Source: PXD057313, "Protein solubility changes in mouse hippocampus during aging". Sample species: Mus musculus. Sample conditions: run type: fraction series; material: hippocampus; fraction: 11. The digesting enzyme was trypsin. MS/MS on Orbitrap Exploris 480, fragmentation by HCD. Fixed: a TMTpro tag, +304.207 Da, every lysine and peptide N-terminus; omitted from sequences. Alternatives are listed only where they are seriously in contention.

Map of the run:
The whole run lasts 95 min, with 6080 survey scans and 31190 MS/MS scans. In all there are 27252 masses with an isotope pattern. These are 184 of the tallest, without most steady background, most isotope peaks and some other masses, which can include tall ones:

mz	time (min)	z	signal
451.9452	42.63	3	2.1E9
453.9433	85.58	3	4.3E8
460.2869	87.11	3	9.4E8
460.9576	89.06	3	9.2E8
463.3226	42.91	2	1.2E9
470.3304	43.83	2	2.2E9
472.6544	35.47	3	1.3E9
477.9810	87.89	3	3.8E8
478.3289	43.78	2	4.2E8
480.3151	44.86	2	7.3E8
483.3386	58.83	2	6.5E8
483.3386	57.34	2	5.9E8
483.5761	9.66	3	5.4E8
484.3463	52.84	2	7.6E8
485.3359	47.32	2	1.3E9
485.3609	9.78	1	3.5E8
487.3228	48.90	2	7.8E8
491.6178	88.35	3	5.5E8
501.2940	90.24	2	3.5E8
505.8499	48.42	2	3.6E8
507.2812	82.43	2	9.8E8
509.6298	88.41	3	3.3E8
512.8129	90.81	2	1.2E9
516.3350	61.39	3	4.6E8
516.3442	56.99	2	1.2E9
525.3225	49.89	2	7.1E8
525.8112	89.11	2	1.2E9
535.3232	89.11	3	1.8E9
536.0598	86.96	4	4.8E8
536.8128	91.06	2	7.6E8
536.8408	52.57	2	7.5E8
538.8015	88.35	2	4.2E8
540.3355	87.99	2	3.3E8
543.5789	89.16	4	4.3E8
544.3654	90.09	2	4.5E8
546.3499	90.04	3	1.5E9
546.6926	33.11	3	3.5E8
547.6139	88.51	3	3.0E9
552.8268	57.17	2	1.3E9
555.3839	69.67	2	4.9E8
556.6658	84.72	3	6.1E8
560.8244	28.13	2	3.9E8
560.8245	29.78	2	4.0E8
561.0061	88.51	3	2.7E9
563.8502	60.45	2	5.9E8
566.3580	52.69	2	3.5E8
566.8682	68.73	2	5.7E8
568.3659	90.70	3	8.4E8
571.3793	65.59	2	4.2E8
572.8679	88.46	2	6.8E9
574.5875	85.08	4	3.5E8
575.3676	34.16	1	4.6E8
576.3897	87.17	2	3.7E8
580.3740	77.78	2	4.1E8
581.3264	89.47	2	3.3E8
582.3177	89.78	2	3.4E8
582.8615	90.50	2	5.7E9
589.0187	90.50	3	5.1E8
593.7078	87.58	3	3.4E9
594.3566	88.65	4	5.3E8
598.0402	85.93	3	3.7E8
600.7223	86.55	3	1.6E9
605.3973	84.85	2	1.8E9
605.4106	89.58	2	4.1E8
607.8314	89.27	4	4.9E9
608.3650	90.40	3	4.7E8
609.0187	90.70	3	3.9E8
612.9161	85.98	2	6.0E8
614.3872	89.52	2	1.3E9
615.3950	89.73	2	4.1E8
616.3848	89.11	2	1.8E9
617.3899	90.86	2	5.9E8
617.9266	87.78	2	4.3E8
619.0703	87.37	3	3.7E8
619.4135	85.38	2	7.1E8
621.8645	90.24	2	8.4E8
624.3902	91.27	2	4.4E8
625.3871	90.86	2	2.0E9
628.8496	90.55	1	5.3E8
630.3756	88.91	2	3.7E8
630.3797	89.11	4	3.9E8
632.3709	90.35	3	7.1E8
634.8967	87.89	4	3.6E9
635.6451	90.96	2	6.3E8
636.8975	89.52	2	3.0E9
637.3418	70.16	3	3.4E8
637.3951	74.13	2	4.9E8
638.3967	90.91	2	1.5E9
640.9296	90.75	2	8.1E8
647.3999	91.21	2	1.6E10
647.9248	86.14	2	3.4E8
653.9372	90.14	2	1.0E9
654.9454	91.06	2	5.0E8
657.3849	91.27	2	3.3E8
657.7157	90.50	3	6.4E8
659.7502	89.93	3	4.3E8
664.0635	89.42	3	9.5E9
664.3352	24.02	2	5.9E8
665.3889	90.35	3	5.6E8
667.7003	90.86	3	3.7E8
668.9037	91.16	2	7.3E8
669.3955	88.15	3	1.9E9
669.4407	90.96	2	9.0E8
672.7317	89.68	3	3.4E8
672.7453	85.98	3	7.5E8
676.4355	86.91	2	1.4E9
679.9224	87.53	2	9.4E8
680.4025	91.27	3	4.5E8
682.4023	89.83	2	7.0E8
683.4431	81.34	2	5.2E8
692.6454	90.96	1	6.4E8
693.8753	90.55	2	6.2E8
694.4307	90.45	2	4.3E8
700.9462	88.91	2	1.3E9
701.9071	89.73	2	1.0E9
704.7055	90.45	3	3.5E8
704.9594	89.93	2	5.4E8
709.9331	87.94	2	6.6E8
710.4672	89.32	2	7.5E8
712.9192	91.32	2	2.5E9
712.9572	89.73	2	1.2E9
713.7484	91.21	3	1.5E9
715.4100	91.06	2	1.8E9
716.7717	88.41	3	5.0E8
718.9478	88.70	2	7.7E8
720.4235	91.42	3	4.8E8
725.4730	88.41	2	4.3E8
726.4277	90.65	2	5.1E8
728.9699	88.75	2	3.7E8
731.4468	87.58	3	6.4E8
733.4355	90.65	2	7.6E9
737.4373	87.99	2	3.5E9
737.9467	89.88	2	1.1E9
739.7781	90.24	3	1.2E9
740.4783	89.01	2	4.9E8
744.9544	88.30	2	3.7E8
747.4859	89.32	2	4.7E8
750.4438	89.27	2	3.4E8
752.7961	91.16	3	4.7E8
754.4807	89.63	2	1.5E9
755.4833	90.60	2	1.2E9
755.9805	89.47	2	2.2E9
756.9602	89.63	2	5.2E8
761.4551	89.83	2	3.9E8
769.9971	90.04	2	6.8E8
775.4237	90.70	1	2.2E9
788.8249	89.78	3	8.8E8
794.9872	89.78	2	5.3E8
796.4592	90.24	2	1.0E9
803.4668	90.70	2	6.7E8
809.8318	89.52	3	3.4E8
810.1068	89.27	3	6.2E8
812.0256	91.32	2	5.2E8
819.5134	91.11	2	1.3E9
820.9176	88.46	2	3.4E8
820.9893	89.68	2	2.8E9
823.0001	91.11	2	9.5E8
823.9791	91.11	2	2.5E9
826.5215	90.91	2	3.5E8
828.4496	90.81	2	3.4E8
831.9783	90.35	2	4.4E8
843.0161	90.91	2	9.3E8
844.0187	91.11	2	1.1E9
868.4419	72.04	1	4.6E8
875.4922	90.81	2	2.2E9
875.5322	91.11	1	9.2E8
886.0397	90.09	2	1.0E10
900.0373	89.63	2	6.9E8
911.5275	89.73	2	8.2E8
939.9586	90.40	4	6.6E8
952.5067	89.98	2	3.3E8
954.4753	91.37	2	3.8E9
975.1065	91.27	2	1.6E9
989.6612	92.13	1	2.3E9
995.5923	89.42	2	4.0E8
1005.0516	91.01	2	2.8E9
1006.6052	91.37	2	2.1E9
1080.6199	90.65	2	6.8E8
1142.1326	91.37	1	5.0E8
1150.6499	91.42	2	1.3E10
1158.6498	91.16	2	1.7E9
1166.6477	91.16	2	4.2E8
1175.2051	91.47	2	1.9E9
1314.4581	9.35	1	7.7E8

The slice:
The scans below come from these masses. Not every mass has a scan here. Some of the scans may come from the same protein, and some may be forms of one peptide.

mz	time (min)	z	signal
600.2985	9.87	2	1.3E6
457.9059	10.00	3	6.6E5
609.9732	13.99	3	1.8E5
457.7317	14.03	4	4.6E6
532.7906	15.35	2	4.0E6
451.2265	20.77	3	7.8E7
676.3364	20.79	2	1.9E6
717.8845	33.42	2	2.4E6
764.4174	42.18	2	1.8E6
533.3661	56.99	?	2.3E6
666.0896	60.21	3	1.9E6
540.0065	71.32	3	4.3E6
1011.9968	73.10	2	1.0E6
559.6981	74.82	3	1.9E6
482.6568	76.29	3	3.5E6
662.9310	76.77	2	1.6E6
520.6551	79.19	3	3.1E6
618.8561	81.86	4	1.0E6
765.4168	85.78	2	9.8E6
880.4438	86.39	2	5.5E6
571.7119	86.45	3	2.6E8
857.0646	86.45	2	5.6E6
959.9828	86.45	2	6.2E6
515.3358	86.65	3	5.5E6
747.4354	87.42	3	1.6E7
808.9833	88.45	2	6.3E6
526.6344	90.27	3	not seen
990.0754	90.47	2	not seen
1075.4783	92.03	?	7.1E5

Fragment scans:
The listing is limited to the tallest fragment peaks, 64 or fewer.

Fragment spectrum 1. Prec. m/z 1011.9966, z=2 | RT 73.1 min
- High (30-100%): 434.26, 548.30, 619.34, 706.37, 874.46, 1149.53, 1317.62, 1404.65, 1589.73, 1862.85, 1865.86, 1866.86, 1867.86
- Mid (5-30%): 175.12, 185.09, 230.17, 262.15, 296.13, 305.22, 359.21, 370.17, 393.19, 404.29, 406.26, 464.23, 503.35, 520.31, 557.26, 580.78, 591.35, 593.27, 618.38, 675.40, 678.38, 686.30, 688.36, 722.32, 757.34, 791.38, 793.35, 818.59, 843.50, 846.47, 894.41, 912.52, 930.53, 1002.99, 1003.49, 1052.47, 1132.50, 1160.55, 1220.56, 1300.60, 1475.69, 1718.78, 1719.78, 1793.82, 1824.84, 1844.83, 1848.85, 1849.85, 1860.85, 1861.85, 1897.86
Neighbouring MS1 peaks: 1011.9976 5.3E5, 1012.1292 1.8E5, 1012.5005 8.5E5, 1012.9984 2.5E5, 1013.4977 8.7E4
Fragment matches:
m/z 1317.62: y13
m/z 706.37: b4
m/z 1149.53: y11
m/z 874.46: b6
m/z 619.34: b3
m/z 434.26: b1
m/z 548.30: b2
m/z 1404.65: y14
m/z 1589.73: y16
m/z 464.23: y4
m/z 593.27: y5
m/z 1003.49: prec-NH3++
m/z 175.12: y1
m/z 678.38: a4
m/z 591.35: a3
m/z 1475.69: y15
m/z 1220.56: y12
m/z 894.41: y8
m/z 846.47: a6
m/z 688.36: b4-H2O
m/z 1132.50: y11-NH3
m/z 793.35: y7
m/z 1002.99: prec-H2O++
m/z 1300.60: y13-NH3
m/z 406.26: a1
m/z 305.22: tag ion
m/z 557.26: PGTTAE internal
m/z 722.32: y6
m/z 1052.47: y10
m/z 520.31: a2
m/z 262.15: y2
m/z 185.09: SP internal
m/z 393.19: y3
m/z 370.17: NASP internal
Sequence: ENASPAPGTTAEEAMSR
Assignment confidence: secure, 99%
Source protein: Large proline-rich protein BAG6 (Bag6, Q9Z1R2)

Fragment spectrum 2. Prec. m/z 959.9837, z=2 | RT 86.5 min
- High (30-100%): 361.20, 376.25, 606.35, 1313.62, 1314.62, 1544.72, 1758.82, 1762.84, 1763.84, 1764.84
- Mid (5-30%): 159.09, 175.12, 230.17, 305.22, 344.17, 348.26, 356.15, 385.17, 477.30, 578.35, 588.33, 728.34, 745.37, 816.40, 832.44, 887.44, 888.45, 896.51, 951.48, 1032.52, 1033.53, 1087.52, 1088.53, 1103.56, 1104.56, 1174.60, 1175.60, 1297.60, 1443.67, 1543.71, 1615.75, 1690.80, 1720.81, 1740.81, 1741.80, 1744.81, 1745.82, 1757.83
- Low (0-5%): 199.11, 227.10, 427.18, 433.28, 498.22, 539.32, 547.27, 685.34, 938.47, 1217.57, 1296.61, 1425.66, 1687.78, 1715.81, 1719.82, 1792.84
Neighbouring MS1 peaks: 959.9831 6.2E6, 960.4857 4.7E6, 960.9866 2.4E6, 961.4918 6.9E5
Fragment matches:
m/z 606.35: b3
m/z 1313.62: y12
m/z 361.20: y2
m/z 376.25: b1
m/z 745.37: y6
m/z 175.12: y1
m/z 477.30: b2
m/z 728.34: y6-NH3
m/z 578.35: a3
m/z 1175.60: b9 13C
m/z 348.26: a1
m/z 1104.56: b8 13C
m/z 1174.60: b9
m/z 305.22: tag ion
m/z 1087.52: y10
m/z 816.40: y7
m/z 1103.56: b8
m/z 888.45: y8 13C
m/z 1543.71: y14
m/z 1033.53: b7 13C
m/z 385.17: PTGE internal
m/z 887.44: y8
m/z 356.15: EPE internal
m/z 344.17: y2-NH3
m/z 1032.52: b7
m/z 832.44: b5
m/z 588.33: b3-H2O
m/z 159.09: Imm-W
m/z 427.18: PEEA internal
m/z 547.27: y4
m/z 498.22: PEEAA internal
Sequence: ATEPEEAAAPTGEWR
Assignment confidence: secure, 99%
Source protein: Metal transporter CNNM3 (Cnnm3, Q32NY4)

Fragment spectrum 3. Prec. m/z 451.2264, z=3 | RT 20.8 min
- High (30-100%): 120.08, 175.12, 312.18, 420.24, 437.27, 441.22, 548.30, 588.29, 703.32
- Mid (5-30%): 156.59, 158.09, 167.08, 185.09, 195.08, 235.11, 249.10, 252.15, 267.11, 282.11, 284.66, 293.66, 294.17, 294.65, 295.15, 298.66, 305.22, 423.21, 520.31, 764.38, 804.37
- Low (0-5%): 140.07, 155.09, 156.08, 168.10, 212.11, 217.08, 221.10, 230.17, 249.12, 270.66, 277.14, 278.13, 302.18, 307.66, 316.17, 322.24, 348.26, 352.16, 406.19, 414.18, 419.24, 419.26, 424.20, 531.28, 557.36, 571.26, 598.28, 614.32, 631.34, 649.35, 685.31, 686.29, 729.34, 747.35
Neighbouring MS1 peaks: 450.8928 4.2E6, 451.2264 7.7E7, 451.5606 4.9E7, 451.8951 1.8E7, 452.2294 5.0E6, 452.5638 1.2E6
Fragment matches:
m/z 420.24: b1
m/z 120.08: Imm-F
m/z 312.18: y2
m/z 588.29: y4
m/z 175.12: y1
m/z 548.30: b2
m/z 703.32: y5
m/z 441.22: y3
m/z 764.38: b4
m/z 295.15: y2-NH3
m/z 305.22: tag ion
m/z 804.37: y6
m/z 520.31: a2
m/z 423.21: y3-H2O
m/z 156.59: y2++
m/z 158.09: y1-NH3
m/z 235.11: y5+++
m/z 249.10: EH-H2O internal
m/z 294.65: y4++
m/z 267.11: EH internal
m/z 294.17: y2-H2O
m/z 631.34: b3-H2O
m/z 212.11: y3-H2O++
m/z 686.29: y5-NH3
m/z 571.26: y4-NH3
m/z 649.35: b3
m/z 747.35: b4-NH3
m/z 424.20: y3-NH3
m/z 685.31: y5-H2O
m/z 414.18: FEH internal
m/z 217.08: TD internal
m/z 352.16: y5++
m/z 531.28: b2-NH3
Sequence: DQTDFEHR
Assignment confidence: secure, 99%
Source protein: ATP-dependent 6-phosphofructokinase, muscle type (Pfkm, P47857)

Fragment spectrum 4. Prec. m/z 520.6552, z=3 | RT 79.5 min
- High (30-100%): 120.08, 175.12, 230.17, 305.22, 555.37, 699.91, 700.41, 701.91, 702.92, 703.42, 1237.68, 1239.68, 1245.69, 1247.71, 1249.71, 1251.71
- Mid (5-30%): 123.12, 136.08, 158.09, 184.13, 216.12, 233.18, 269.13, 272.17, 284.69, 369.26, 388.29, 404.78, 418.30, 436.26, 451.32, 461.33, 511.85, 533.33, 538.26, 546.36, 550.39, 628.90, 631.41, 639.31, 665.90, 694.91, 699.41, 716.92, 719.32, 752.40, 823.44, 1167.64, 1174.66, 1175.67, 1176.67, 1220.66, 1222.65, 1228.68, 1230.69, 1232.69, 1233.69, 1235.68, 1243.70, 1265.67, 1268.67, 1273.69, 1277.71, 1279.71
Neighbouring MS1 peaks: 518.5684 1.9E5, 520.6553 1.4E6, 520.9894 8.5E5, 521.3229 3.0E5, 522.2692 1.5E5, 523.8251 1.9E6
Fragment matches:
m/z 175.12: y1
m/z 120.08: Imm-F
m/z 555.37: b5++
m/z 305.22: tag ion
m/z 823.44: y7
m/z 511.85: b4++
m/z 158.09: y1-NH3
m/z 404.78: b2++
m/z 546.36: b5-H2O++
m/z 461.33: b3++
m/z 369.26: b1++
m/z 538.26: y4
m/z 639.31: y5
m/z 752.40: y6
m/z 628.90: b6++
Sequence: KALTSFER
Assignment confidence: secure, 99%
Source protein: Trifunctional enzyme subunit alpha, mitochondrial (Hadha, Q8BMS1)

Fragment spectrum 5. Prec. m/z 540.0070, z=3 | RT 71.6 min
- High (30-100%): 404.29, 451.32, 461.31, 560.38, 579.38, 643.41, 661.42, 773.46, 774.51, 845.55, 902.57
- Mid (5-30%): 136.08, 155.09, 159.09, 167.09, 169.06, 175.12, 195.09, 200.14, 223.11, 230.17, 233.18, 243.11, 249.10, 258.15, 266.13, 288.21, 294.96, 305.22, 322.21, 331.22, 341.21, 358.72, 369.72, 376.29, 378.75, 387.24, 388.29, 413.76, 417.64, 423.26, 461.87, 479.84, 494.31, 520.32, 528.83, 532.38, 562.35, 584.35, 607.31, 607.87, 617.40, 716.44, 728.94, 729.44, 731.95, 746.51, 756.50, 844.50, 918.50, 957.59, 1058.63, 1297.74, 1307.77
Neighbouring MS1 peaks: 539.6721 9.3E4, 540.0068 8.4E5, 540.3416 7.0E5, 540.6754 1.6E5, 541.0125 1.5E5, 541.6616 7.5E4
Fragment matches:
m/z 451.32: y1
m/z 661.42: b4
m/z 579.38: y2
m/z 902.57: b7
m/z 560.38: b3
m/z 774.51: b5
m/z 773.46: y4
m/z 643.41: b4-H2O
m/z 404.29: b1
m/z 461.31: b2
m/z 845.55: b6
m/z 305.22: tag ion
m/z 195.09: GH internal
m/z 358.72: y3++
m/z 562.35: y2-NH3
m/z 167.09: GH-CO internal
m/z 844.50: y5
m/z 266.13: HQ internal
m/z 376.29: a1
m/z 716.44: y3
m/z 756.50: b5-H2O
m/z 532.38: a3
m/z 387.24: y4++
m/z 746.51: a5
m/z 1058.63: y7
m/z 584.35: b9++
m/z 957.59: y6
m/z 258.15: GVT internal
m/z 520.32: b8++
m/z 607.87: y9++
Sequence: VGVTLAGHQK
Assignment confidence: secure, 99%
Source protein: Ephrin type-B receptor 2 (Ephb2, P54763)

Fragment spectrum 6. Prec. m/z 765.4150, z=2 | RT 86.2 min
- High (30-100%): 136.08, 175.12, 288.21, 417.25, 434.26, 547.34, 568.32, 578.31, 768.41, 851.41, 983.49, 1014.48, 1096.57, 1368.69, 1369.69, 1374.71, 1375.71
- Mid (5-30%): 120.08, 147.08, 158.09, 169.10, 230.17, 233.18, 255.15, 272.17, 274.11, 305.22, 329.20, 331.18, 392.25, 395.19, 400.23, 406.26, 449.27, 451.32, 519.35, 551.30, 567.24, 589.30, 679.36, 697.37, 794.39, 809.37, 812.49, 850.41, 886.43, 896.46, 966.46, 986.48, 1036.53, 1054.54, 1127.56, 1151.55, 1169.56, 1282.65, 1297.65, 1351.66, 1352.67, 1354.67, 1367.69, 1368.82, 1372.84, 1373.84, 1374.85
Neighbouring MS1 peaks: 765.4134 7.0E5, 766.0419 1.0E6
Fragment matches:
m/z 434.26: b1
m/z 983.49: y9
m/z 175.12: y1
m/z 547.34: b2
m/z 417.25: y3
m/z 288.21: y2
m/z 1096.57: y10
m/z 589.30: y5
m/z 305.22: tag ion
m/z 567.24: PPAEGD internal
m/z 966.46: y9-NH3
m/z 158.09: y1-NH3
m/z 886.43: y8
m/z 519.35: a2
m/z 406.26: a1
m/z 395.19: y7++
m/z 812.49: b5
Sequence: ELPPAEGDELR
Assignment confidence: secure, 99%
Source protein: GRB10-interacting GYF protein 1 (Gigyf1, Q99MR1)

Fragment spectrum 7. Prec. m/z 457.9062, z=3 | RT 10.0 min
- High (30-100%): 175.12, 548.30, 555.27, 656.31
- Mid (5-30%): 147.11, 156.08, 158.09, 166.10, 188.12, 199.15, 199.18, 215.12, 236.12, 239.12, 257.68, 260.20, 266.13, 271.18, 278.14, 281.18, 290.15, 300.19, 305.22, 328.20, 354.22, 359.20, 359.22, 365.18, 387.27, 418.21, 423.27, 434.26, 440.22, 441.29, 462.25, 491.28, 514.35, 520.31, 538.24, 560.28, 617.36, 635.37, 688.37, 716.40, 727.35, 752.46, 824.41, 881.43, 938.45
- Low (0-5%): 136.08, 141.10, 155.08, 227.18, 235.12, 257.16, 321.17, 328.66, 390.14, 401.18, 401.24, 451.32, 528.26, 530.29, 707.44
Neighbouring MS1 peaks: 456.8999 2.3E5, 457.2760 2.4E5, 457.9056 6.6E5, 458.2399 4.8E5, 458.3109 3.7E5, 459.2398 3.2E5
Fragment matches:
m/z 548.30: b3
m/z 175.12: y1
m/z 555.27: y4
m/z 656.31: y5
m/z 418.21: y3
m/z 727.35: y6
m/z 278.14: y4++
m/z 938.45: y9
m/z 491.28: b2
m/z 716.40: b5
m/z 158.09: y1-NH3
m/z 434.26: b1
m/z 824.41: y7
m/z 290.15: y2
m/z 520.31: a3
m/z 239.12: TH internal
m/z 538.24: y4-NH3
m/z 305.22: tag ion
m/z 881.43: y8
m/z 266.13: HQ internal
m/z 401.18: y3-NH3
m/z 328.66: y5++
m/z 155.08: GP internal
m/z 530.29: b3-H2O
Sequence: EGGPATHQDR
Assignment confidence: secure, 99%
Source protein: Microtubule-associated serine/threonine-protein kinase 4 (Mast4, Q811L6)

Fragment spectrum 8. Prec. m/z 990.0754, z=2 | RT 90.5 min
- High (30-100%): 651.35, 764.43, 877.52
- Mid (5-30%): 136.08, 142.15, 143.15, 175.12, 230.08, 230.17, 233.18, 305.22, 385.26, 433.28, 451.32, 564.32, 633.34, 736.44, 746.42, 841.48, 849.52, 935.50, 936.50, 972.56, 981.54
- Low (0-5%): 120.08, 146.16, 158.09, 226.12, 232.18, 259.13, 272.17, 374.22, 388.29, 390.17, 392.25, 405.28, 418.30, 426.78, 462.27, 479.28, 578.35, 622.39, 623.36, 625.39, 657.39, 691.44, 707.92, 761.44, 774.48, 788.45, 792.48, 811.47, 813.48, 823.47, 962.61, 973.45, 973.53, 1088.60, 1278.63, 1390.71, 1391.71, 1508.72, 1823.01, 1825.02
Fragment matches:
m/z 305.22: tag ion
m/z 451.32: y1
m/z 136.08: Imm-Y
m/z 788.45: y4
m/z 691.44: b4
m/z 625.39: y3
m/z 578.35: b3
m/z 1088.60: y7
m/z 792.48: b5
m/z 392.25: b1
m/z 479.28: b2
m/z 774.48: b5-H2O
Sequence: SSVLTVSNVYSSK
Assignment confidence: probable, 90%
Source protein: Zinc finger protein 638 (Znf638, Q61464)

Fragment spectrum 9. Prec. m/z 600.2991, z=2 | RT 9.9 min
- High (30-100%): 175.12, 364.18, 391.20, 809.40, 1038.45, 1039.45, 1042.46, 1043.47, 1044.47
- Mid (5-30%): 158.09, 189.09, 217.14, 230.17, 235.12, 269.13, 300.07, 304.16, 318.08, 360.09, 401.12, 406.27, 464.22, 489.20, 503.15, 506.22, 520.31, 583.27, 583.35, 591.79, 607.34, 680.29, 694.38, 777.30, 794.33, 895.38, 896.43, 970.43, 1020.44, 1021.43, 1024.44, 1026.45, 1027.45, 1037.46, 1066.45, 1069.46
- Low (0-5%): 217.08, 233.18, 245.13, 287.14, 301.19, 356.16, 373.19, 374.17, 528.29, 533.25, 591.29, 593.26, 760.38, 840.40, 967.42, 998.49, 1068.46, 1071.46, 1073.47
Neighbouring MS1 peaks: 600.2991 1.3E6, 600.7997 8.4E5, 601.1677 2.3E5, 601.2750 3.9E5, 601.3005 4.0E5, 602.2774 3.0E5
Fragment matches:
m/z 391.20: y3
m/z 175.12: y1
m/z 809.40: b5
m/z 158.09: y1-NH3
m/z 680.29: y6
m/z 520.31: b2
m/z 777.30: y7-NH3
m/z 591.79: prec-NH3++
m/z 794.33: y7
m/z 304.16: y2
m/z 896.43: b6
m/z 694.38: b4
m/z 607.34: b3
m/z 406.27: b1
m/z 489.20: y4-NH3
m/z 506.22: y4
m/z 593.26: y5
m/z 591.29: prec-H2O++
m/z 287.14: y2-NH3
m/z 374.17: y3-NH3
m/z 373.19: y3-H2O
Sequence: TNSSDSER
Assignment confidence: secure, 99%
Source protein: Phosphofurin acidic cluster sorting protein 1 (Pacs1, Q8K212)

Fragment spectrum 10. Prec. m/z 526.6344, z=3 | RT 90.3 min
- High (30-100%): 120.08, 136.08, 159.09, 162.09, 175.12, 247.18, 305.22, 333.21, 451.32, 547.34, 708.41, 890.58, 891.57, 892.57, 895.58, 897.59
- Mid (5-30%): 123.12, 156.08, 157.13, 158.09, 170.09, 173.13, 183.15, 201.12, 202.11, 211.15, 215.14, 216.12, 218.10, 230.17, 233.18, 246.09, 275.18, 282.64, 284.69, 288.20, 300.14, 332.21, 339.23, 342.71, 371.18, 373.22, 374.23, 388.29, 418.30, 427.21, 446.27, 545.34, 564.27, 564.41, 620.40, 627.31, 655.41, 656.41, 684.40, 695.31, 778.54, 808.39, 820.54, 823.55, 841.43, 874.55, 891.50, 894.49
Fragment matches:
m/z 175.12: y1
m/z 159.09: Imm-W
m/z 136.08: Imm-Y
m/z 547.34: b2
m/z 305.22: tag ion
m/z 708.41: y6
m/z 418.30: b1
m/z 684.40: b3
m/z 342.71: b3++
m/z 894.49: y7
m/z 545.34: y5
m/z 158.09: y1-NH3
m/z 656.41: a3
m/z 288.20: y2
m/z 446.27: y4
Sequence: LEHWYVTGLR
Assignment confidence: secure, 99%
Source protein: Intermembrane lipid transfer protein VPS13C (Vps13c, Q8BX70)

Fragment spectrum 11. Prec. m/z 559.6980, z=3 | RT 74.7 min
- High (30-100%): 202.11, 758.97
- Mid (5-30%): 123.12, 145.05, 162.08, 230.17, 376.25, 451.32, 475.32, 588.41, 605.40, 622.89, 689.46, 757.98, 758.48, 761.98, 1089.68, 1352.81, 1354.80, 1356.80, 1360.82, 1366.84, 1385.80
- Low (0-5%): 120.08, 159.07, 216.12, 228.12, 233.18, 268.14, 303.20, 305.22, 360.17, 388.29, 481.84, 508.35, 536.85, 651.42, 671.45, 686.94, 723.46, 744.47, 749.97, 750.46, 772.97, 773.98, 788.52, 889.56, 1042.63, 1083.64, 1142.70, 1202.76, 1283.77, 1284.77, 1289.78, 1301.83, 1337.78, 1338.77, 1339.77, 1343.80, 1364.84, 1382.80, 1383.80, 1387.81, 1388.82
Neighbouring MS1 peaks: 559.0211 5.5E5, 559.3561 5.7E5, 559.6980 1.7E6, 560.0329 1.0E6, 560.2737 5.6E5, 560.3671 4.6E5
Fragment matches:
m/z 605.40: y3
m/z 475.32: b2
m/z 451.32: y1
m/z 376.25: b1
m/z 689.46: b4
m/z 588.41: b3
m/z 1089.68: y7
m/z 1202.76: y8
m/z 305.22: tag ion
m/z 536.85: b7++
m/z 671.45: b4-H2O
m/z 1301.83: y9
m/z 508.35: y2
m/z 303.20: y3++
m/z 788.52: b5
m/z 744.47: y4-NH3
m/z 651.42: y9++
m/z 889.56: y5
Sequence: AVITVQRPGK
Assignment confidence: secure, 99%
Source protein: Laminin subunit beta-1 (Lamb1, P02469)

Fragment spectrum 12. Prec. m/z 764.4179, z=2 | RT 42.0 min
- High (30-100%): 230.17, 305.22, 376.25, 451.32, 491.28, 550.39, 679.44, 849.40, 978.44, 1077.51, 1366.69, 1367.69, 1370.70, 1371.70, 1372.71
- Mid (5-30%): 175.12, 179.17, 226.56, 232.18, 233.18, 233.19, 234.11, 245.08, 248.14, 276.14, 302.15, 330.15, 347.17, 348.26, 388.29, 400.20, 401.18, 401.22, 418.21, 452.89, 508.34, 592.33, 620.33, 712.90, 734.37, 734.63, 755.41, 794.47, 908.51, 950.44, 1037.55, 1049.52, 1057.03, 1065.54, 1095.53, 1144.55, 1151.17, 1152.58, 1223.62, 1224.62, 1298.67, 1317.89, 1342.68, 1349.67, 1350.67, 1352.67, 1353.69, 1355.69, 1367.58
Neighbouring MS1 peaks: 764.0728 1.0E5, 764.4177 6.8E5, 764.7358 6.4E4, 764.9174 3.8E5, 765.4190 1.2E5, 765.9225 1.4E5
Fragment matches:
m/z 451.32: y1
m/z 849.40: b5
m/z 978.44: b6
m/z 491.28: b2
m/z 679.44: y3
m/z 305.22: tag ion
m/z 1077.51: b7
m/z 550.39: y2
m/z 376.25: b1
m/z 620.33: b3
m/z 1037.55: y6
m/z 1152.58: y7
m/z 794.47: y4
m/z 755.41: prec-H2O++
m/z 950.44: a6
m/z 734.37: b4
m/z 1049.52: a7
m/z 908.51: y5
m/z 348.26: a1
m/z 592.33: a3
m/z 245.08: DE internal
Sequence: ADENDEVK
Assignment confidence: secure, 99%
Source protein: Golgin subfamily A member 2 (Golga2, Q921M4)

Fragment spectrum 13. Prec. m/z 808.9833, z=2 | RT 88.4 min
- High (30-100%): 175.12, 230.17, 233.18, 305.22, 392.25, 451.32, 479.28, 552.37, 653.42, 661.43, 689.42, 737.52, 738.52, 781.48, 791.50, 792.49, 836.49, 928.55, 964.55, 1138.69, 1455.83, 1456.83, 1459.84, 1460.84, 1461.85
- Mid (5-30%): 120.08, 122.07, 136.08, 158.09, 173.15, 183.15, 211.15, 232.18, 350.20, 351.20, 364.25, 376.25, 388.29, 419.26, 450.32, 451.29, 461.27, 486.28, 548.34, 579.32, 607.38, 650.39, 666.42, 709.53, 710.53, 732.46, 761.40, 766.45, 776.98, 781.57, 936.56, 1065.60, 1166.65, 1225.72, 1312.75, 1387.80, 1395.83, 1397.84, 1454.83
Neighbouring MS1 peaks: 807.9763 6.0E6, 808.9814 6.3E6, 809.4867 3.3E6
Fragment matches:
m/z 451.32: y1
m/z 689.42: b4
m/z 653.42: y3
m/z 305.22: tag ion
m/z 479.28: b2
m/z 661.43: a4
m/z 552.37: y2
m/z 928.55: y5
m/z 392.25: b1
m/z 964.55: b6
m/z 1138.69: y7
m/z 836.49: b5
m/z 781.48: y4
m/z 120.08: Imm-F
m/z 451.29: a2
m/z 461.27: b2-H2O
m/z 364.25: a1
m/z 1225.72: y8
m/z 1166.65: b8
m/z 548.34: a3
m/z 1065.60: b7
m/z 936.56: a6
m/z 486.28: PIFQ internal
Sequence: SSPIFQTTK
Assignment confidence: secure, 99%
Source protein: Nuclear factor of activated T-cells 5 (Nfat5, Q9WV30)

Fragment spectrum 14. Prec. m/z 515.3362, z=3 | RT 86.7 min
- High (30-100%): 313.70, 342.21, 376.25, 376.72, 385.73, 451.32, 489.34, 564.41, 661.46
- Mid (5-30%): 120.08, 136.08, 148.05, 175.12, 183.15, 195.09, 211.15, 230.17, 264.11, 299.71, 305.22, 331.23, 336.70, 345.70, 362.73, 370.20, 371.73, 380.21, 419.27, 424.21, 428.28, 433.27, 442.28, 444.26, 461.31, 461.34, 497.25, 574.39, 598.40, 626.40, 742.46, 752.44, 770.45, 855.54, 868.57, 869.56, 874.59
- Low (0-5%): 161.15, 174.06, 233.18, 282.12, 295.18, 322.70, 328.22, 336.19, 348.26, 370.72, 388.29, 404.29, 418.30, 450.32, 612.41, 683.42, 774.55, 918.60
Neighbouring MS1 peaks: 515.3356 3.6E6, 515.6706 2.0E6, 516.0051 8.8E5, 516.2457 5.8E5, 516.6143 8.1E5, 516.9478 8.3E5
Fragment matches:
m/z 489.34: b2
m/z 661.46: y3
m/z 451.32: y1
m/z 376.72: b5-H2O++
m/z 385.73: b5++
m/z 342.21: b4++
m/z 313.70: b3++
m/z 376.25: b1
m/z 564.41: y2
m/z 183.15: LP-CO internal
m/z 331.23: y3++
m/z 305.22: tag ion
m/z 770.45: b5
m/z 442.28: b6++
m/z 626.40: b3
m/z 461.34: a2
m/z 195.09: HG internal
m/z 742.46: a5
m/z 752.44: b5-H2O
m/z 264.11: HGS-H2O internal
m/z 211.15: LP internal
m/z 433.27: b6-H2O++
m/z 598.40: a3
m/z 683.42: b4
m/z 348.26: a1
m/z 774.55: y4
m/z 282.12: HGS internal
m/z 918.60: y6
Sequence: AIHGSLPIK
Assignment confidence: secure, 99%
Source protein: Pre-mRNA-processing factor 39 (Prpf39, Q8K2Z2)

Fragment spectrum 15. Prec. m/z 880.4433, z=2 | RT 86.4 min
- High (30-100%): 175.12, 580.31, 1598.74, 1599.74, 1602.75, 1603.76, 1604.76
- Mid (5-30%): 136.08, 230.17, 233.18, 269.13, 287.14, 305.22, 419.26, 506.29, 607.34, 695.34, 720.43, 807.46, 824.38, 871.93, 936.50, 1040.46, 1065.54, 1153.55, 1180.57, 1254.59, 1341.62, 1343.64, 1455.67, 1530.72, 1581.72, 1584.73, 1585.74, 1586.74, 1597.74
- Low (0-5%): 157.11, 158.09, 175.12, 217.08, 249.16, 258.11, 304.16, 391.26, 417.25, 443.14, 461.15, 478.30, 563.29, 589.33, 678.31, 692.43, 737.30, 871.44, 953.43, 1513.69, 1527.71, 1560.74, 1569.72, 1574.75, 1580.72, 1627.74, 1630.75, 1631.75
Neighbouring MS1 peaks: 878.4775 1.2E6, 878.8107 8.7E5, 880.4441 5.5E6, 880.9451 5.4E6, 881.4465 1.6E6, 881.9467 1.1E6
Fragment matches:
m/z 580.31: y4
m/z 175.12: y1
m/z 1180.57: b8
m/z 695.34: y5
m/z 720.43: b4
m/z 1040.46: y8
m/z 136.08: Imm-Y
m/z 824.38: y6
m/z 419.26: b1
m/z 607.34: b3
m/z 1341.62: y11
m/z 1343.64: b9
m/z 1153.55: y9
m/z 807.46: b5
m/z 287.14: y2-NH3
m/z 1254.59: y10
m/z 871.93: prec-NH3++
m/z 506.29: b2
m/z 305.22: tag ion
m/z 936.50: b6
m/z 1065.54: b7
m/z 461.15: SEED internal
m/z 417.25: y3
m/z 217.08: SE internal
m/z 692.43: a4
m/z 158.09: y1-NH3
m/z 953.43: y7
m/z 678.31: y5-NH3
m/z 871.44: prec-H2O++
m/z 304.16: y2
m/z 563.29: y4-NH3
m/z 589.33: b3-H2O
m/z 478.30: a2
m/z 391.26: a1
m/z 157.11: y1-H2O
Sequence: NSTLSEEDYIER
Assignment confidence: secure, 99%
Source protein: BCL2/adenovirus E1B 19 kDa protein-interacting protein 3 (Bnip3, O55003)

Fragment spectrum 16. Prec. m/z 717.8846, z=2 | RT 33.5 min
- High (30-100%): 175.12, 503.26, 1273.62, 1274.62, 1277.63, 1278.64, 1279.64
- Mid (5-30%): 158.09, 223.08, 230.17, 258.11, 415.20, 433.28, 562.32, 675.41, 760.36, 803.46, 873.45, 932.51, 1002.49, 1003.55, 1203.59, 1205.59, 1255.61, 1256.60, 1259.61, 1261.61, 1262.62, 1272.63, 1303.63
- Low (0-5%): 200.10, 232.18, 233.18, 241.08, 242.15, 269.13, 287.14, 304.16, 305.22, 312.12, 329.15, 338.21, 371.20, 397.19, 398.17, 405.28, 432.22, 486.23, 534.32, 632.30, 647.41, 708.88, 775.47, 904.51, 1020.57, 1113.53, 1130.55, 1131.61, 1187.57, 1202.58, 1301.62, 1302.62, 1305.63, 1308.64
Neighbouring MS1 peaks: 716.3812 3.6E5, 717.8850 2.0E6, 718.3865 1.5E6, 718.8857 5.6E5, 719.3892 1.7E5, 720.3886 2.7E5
Fragment matches:
m/z 503.26: y4
m/z 175.12: y1
m/z 562.32: b2
m/z 873.45: y7
m/z 675.41: b3
m/z 932.51: b5
m/z 433.28: b1
m/z 803.46: b4
m/z 1002.49: y8
m/z 1003.55: b6
m/z 158.09: y1-NH3
m/z 760.36: y6
m/z 415.20: y3-NH3
m/z 305.22: tag ion
m/z 632.30: y5
m/z 647.41: a3
m/z 287.14: y2-NH3
m/z 304.16: y2
m/z 486.23: y4-NH3
m/z 1131.61: b7
m/z 708.88: prec-H2O++
m/z 329.15: QEA internal
m/z 432.22: y3
m/z 371.20: ELQ internal
m/z 534.32: a2
m/z 775.47: a4
m/z 405.28: a1
m/z 904.51: a5
Sequence: QELQEAQER
Assignment confidence: secure, 99%
Source protein: Golgin subfamily A member 2 (Golga2, Q921M4)

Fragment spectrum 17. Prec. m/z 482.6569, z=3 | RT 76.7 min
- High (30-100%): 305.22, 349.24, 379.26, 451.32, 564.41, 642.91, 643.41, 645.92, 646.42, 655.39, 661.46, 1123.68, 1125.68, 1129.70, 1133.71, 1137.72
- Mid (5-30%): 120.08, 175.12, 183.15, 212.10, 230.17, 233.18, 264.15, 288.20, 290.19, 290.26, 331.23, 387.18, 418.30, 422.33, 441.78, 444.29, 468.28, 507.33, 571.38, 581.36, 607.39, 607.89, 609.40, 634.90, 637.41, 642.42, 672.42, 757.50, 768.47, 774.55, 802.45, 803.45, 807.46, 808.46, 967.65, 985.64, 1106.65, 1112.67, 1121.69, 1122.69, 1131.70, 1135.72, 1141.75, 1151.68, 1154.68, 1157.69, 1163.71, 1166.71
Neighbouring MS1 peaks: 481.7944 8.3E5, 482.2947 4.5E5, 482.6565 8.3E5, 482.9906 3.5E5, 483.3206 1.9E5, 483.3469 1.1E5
Fragment matches:
m/z 661.46: y3
m/z 451.32: y1
m/z 655.39: b3-NH3
m/z 564.41: y2
m/z 305.22: tag ion
m/z 768.47: b4-NH3
m/z 672.42: b3
m/z 331.23: y3++
m/z 774.55: y4
m/z 985.64: y6
m/z 441.78: b5++
Sequence: RPNLPLK
Assignment confidence: favoured, 80%

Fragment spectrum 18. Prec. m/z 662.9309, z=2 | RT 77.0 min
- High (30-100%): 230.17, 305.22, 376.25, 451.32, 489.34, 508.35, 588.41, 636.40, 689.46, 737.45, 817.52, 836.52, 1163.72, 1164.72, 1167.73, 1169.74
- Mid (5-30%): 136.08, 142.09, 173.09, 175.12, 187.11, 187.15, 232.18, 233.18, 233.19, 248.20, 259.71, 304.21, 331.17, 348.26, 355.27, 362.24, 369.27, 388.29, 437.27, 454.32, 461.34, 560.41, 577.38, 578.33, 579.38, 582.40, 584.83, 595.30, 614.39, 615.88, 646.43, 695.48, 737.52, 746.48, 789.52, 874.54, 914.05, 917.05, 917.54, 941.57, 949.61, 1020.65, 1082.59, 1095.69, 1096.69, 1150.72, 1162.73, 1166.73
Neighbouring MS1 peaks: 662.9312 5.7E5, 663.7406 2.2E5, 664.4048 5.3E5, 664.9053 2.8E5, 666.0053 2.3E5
Fragment matches:
m/z 489.34: b2
m/z 737.45: y5
m/z 376.25: b1
m/z 588.41: b3
m/z 508.35: y2
m/z 305.22: tag ion
m/z 451.32: y1
m/z 636.40: y4
m/z 836.52: y6
m/z 817.52: b6
m/z 689.46: b4
m/z 746.48: b5
m/z 949.61: y7
m/z 579.38: y3
m/z 874.54: b7
m/z 348.26: a1
m/z 461.34: a2
m/z 560.41: a3
m/z 789.52: a6
Sequence: ALVTGAGK
Assignment confidence: secure, 99%
Source protein: Carbonyl reductase [NADPH] 2 (Cbr2, P08074) (or a close relative)

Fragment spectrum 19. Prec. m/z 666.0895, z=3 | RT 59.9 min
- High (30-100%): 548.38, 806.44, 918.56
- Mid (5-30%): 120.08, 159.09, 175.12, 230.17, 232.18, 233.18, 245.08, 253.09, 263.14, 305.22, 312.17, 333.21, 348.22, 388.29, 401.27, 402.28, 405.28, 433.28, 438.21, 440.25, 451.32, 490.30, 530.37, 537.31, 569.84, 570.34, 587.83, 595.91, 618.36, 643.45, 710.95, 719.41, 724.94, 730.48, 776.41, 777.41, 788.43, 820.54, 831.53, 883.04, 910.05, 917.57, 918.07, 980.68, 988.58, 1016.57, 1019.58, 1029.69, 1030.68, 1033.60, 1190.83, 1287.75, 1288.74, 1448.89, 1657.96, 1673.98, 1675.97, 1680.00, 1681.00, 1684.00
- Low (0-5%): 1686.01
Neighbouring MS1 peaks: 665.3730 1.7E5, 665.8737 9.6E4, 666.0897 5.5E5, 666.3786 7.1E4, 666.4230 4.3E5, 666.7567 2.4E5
Fragment matches:
m/z 548.38: y2
m/z 806.44: b5
m/z 724.94: b8++
m/z 305.22: tag ion
m/z 433.28: b1
m/z 618.36: b3
m/z 595.91: y5++
m/z 719.41: b4
m/z 451.32: y1
m/z 1190.83: y5
m/z 1016.57: b7
m/z 788.43: b5-H2O
m/z 980.68: y3
m/z 643.45: PIK internal
m/z 490.30: b2
m/z 530.37: y2-H2O
m/z 405.28: a1
m/z 730.48: SPIK internal
m/z 988.58: a7
m/z 1448.89: b8
Sequence: QGQTSPIKPK
Assignment confidence: secure, 99%
Source protein: Protein TANC2 (Tanc2, A2A690)

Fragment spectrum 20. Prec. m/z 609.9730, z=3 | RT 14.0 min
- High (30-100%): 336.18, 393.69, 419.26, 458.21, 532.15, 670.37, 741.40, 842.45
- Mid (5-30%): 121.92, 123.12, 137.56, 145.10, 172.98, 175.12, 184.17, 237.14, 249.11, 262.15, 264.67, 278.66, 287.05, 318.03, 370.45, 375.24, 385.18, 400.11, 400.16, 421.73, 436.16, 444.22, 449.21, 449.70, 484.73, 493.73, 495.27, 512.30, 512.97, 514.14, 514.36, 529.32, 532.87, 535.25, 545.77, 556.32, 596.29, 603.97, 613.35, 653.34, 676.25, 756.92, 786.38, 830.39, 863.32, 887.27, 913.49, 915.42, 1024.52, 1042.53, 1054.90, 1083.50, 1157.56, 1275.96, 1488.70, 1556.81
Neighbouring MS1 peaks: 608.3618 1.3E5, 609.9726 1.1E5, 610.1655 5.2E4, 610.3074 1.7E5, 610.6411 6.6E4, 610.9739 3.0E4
Fragment matches:
m/z 393.69: b4++
m/z 458.21: b5++
m/z 842.45: y8
m/z 419.26: b1
m/z 670.37: y6
m/z 741.40: y7
m/z 336.18: b3++
m/z 175.12: y1
m/z 913.49: y9
m/z 535.25: b7-H2O++
m/z 493.73: b6++
m/z 278.66: b2++
m/z 1157.56: y11
m/z 613.35: y5
m/z 1042.53: y10
m/z 385.18: b4-NH3++
m/z 512.30: y4
m/z 556.32: b2
m/z 375.24: y3
m/z 786.38: b4
m/z 262.15: y2
m/z 653.34: b3-H2O
m/z 1024.52: y10-H2O
m/z 421.73: y8++
m/z 449.70: b5-NH3++
m/z 449.21: b5-H2O++
m/z 603.97: prec-H2O+++
m/z 495.27: y4-NH3
m/z 915.42: b5
m/z 484.73: b6-H2O++
Sequence: NHDDEATAGTHLSR
Assignment confidence: secure, 99%
Source protein: La-related protein 6 (Larp6, Q8BN59)

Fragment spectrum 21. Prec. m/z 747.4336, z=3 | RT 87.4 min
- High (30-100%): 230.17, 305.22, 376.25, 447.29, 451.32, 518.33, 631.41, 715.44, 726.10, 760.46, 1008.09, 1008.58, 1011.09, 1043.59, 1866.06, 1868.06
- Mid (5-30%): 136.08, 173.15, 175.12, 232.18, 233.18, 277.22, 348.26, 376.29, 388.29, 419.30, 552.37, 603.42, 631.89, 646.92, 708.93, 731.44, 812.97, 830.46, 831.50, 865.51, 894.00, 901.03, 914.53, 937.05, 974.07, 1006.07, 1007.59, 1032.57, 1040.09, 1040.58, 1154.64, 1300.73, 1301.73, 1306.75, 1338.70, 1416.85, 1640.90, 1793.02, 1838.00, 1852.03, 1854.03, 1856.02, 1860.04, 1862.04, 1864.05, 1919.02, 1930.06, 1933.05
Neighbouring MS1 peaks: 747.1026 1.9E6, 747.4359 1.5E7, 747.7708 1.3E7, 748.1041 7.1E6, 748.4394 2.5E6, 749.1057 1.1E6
Fragment matches:
m/z 726.10: prec-CH4SO+++
m/z 715.44: y3
m/z 451.32: y1
m/z 518.33: b3
m/z 760.46: b5
m/z 376.25: b1
m/z 305.22: tag ion
m/z 631.41: b4
m/z 447.29: b2
m/z 552.37: y2
m/z 348.26: a1
m/z 831.50: b6
m/z 830.46: y4
m/z 631.89: y5++
m/z 136.08: Imm-Y
m/z 914.53: b7-CH4SO
m/z 1416.85: y7-CH4SO
m/z 603.42: a4
m/z 419.30: a2
Sequence: AAALEAM(ox)KDYTK
Assignment confidence: secure, 99%
Source protein: Stress-induced-phosphoprotein 1 (Stip1, Q60864)

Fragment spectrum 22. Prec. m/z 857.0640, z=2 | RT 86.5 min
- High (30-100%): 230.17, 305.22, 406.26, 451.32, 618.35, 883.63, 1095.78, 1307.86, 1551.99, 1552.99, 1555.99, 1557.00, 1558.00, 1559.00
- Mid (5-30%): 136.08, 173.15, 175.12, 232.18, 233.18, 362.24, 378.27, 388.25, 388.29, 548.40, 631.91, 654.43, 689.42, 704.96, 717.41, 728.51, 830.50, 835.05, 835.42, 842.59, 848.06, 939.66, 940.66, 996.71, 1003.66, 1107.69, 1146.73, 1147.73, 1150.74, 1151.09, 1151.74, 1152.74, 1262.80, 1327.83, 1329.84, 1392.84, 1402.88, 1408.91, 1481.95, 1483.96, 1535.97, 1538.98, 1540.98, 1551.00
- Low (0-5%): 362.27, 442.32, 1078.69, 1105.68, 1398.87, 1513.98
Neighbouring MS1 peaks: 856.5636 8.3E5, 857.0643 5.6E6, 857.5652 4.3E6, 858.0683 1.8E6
Fragment matches:
m/z 406.26: b1
m/z 1307.86: y6
m/z 618.35: b3
m/z 883.63: y2
m/z 305.22: tag ion
m/z 451.32: y1
m/z 1095.78: y4
m/z 654.43: y6++
m/z 378.27: a1
m/z 717.41: b4
m/z 996.71: y3
m/z 830.50: b5
m/z 1262.80: b6
m/z 548.40: y4++
m/z 848.06: prec-H2O++
m/z 631.91: b6++
m/z 689.42: a4
Sequence: TPDVLKK
Assignment confidence: secure, 98%
Source protein: Stress-induced-phosphoprotein 1 (Stip1, Q60864)

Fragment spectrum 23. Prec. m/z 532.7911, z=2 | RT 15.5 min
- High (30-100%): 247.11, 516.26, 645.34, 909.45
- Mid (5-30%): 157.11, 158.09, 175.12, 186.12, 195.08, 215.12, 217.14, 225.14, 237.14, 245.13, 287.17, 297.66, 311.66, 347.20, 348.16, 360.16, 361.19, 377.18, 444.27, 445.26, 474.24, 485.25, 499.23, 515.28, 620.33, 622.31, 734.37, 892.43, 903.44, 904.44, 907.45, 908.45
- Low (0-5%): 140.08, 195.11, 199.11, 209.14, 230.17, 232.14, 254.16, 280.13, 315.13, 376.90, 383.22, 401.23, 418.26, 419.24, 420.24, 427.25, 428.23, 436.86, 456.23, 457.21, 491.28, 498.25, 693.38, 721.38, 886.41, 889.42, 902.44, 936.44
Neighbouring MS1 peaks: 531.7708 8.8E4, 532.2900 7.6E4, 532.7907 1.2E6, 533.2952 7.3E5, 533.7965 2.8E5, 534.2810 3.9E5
Fragment matches:
m/z 645.34: y6
m/z 157.11: y1-H2O
m/z 175.12: y1
m/z 734.37: b4
m/z 620.33: b3
m/z 445.26: y4
m/z 158.09: y1-NH3
m/z 215.12: y2-NH3
m/z 491.28: b2
m/z 428.23: y4-NH3
m/z 420.24: b1
m/z 232.14: y2
Sequence: DAENVGR
Assignment confidence: secure, 99%
Source protein: Calcium-dependent secretion activator 1 (Cadps, Q80TJ1)

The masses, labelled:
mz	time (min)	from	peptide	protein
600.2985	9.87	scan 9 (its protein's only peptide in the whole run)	TNSSDSER	Pacs1 (rests on one peptide)
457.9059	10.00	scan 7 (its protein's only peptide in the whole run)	EGGPATHQDR	Mast4 (rests on one peptide)
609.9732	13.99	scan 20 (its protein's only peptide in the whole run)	NHDDEATAGTHLSR	Larp6 (rests on one peptide)
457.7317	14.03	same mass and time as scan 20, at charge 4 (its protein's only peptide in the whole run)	NHDDEATAGTHLSR	Larp6 (rests on one peptide)
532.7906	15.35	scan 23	DAENVGR	Cadps
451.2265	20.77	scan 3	DQTDFEHR	Pfkm
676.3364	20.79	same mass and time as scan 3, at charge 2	DQTDFEHR	Pfkm
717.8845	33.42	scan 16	QELQEAQER	Golga2
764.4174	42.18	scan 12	ADENDEVK	Golga2
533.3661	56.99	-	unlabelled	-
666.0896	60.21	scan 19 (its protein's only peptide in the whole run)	QGQTSPIKPK	Tanc2 (rests on one peptide)
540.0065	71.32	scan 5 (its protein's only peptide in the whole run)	VGVTLAGHQK	Ephb2 (rests on one peptide)
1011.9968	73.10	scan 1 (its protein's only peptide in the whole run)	ENASPAPGTTAEEAMSR	Bag6 (rests on one peptide)
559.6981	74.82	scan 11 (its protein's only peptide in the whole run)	AVITVQRPGK	Lamb1 (rests on one peptide)
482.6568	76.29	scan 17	RPNLPLK (uncertain)	-
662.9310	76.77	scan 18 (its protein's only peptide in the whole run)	ALVTGAGK	Cbr2 (or a close relative) (rests on one peptide)
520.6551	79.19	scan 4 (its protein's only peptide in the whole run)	KALTSFER	Hadha (rests on one peptide)
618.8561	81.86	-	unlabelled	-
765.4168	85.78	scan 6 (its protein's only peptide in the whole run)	ELPPAEGDELR	Gigyf1 (rests on one peptide)
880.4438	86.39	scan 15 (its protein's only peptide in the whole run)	NSTLSEEDYIER	Bnip3 (rests on one peptide)
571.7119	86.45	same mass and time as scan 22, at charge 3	TPDVLKK	Stip1
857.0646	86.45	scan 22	TPDVLKK	Stip1
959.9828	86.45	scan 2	ATEPEEAAAPTGEWR	Cnnm3
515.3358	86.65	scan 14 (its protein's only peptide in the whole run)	AIHGSLPIK	Prpf39 (rests on one peptide)
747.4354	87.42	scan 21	AAALEAM(ox)KDYTK	Stip1
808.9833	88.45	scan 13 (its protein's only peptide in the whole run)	SSPIFQTTK	Nfat5 (rests on one peptide)
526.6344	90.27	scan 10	LEHWYVTGLR	Vps13c
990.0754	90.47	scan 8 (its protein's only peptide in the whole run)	SSVLTVSNVYSSK	Znf638 (rests on one peptide)
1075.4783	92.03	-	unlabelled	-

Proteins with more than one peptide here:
- Scans 12 and 16: 2 peptides of Golgin subfamily A member 2 (Golga2, Q921M4). These scans cover residues 673-681 and 988-995 of its 999 residues.
- Scans 21 and 22: 2 peptides of Stress-induced-phosphoprotein 1 (Stip1, Q60864). These scans cover residues 332-338 and 435-446 of its 543 residues.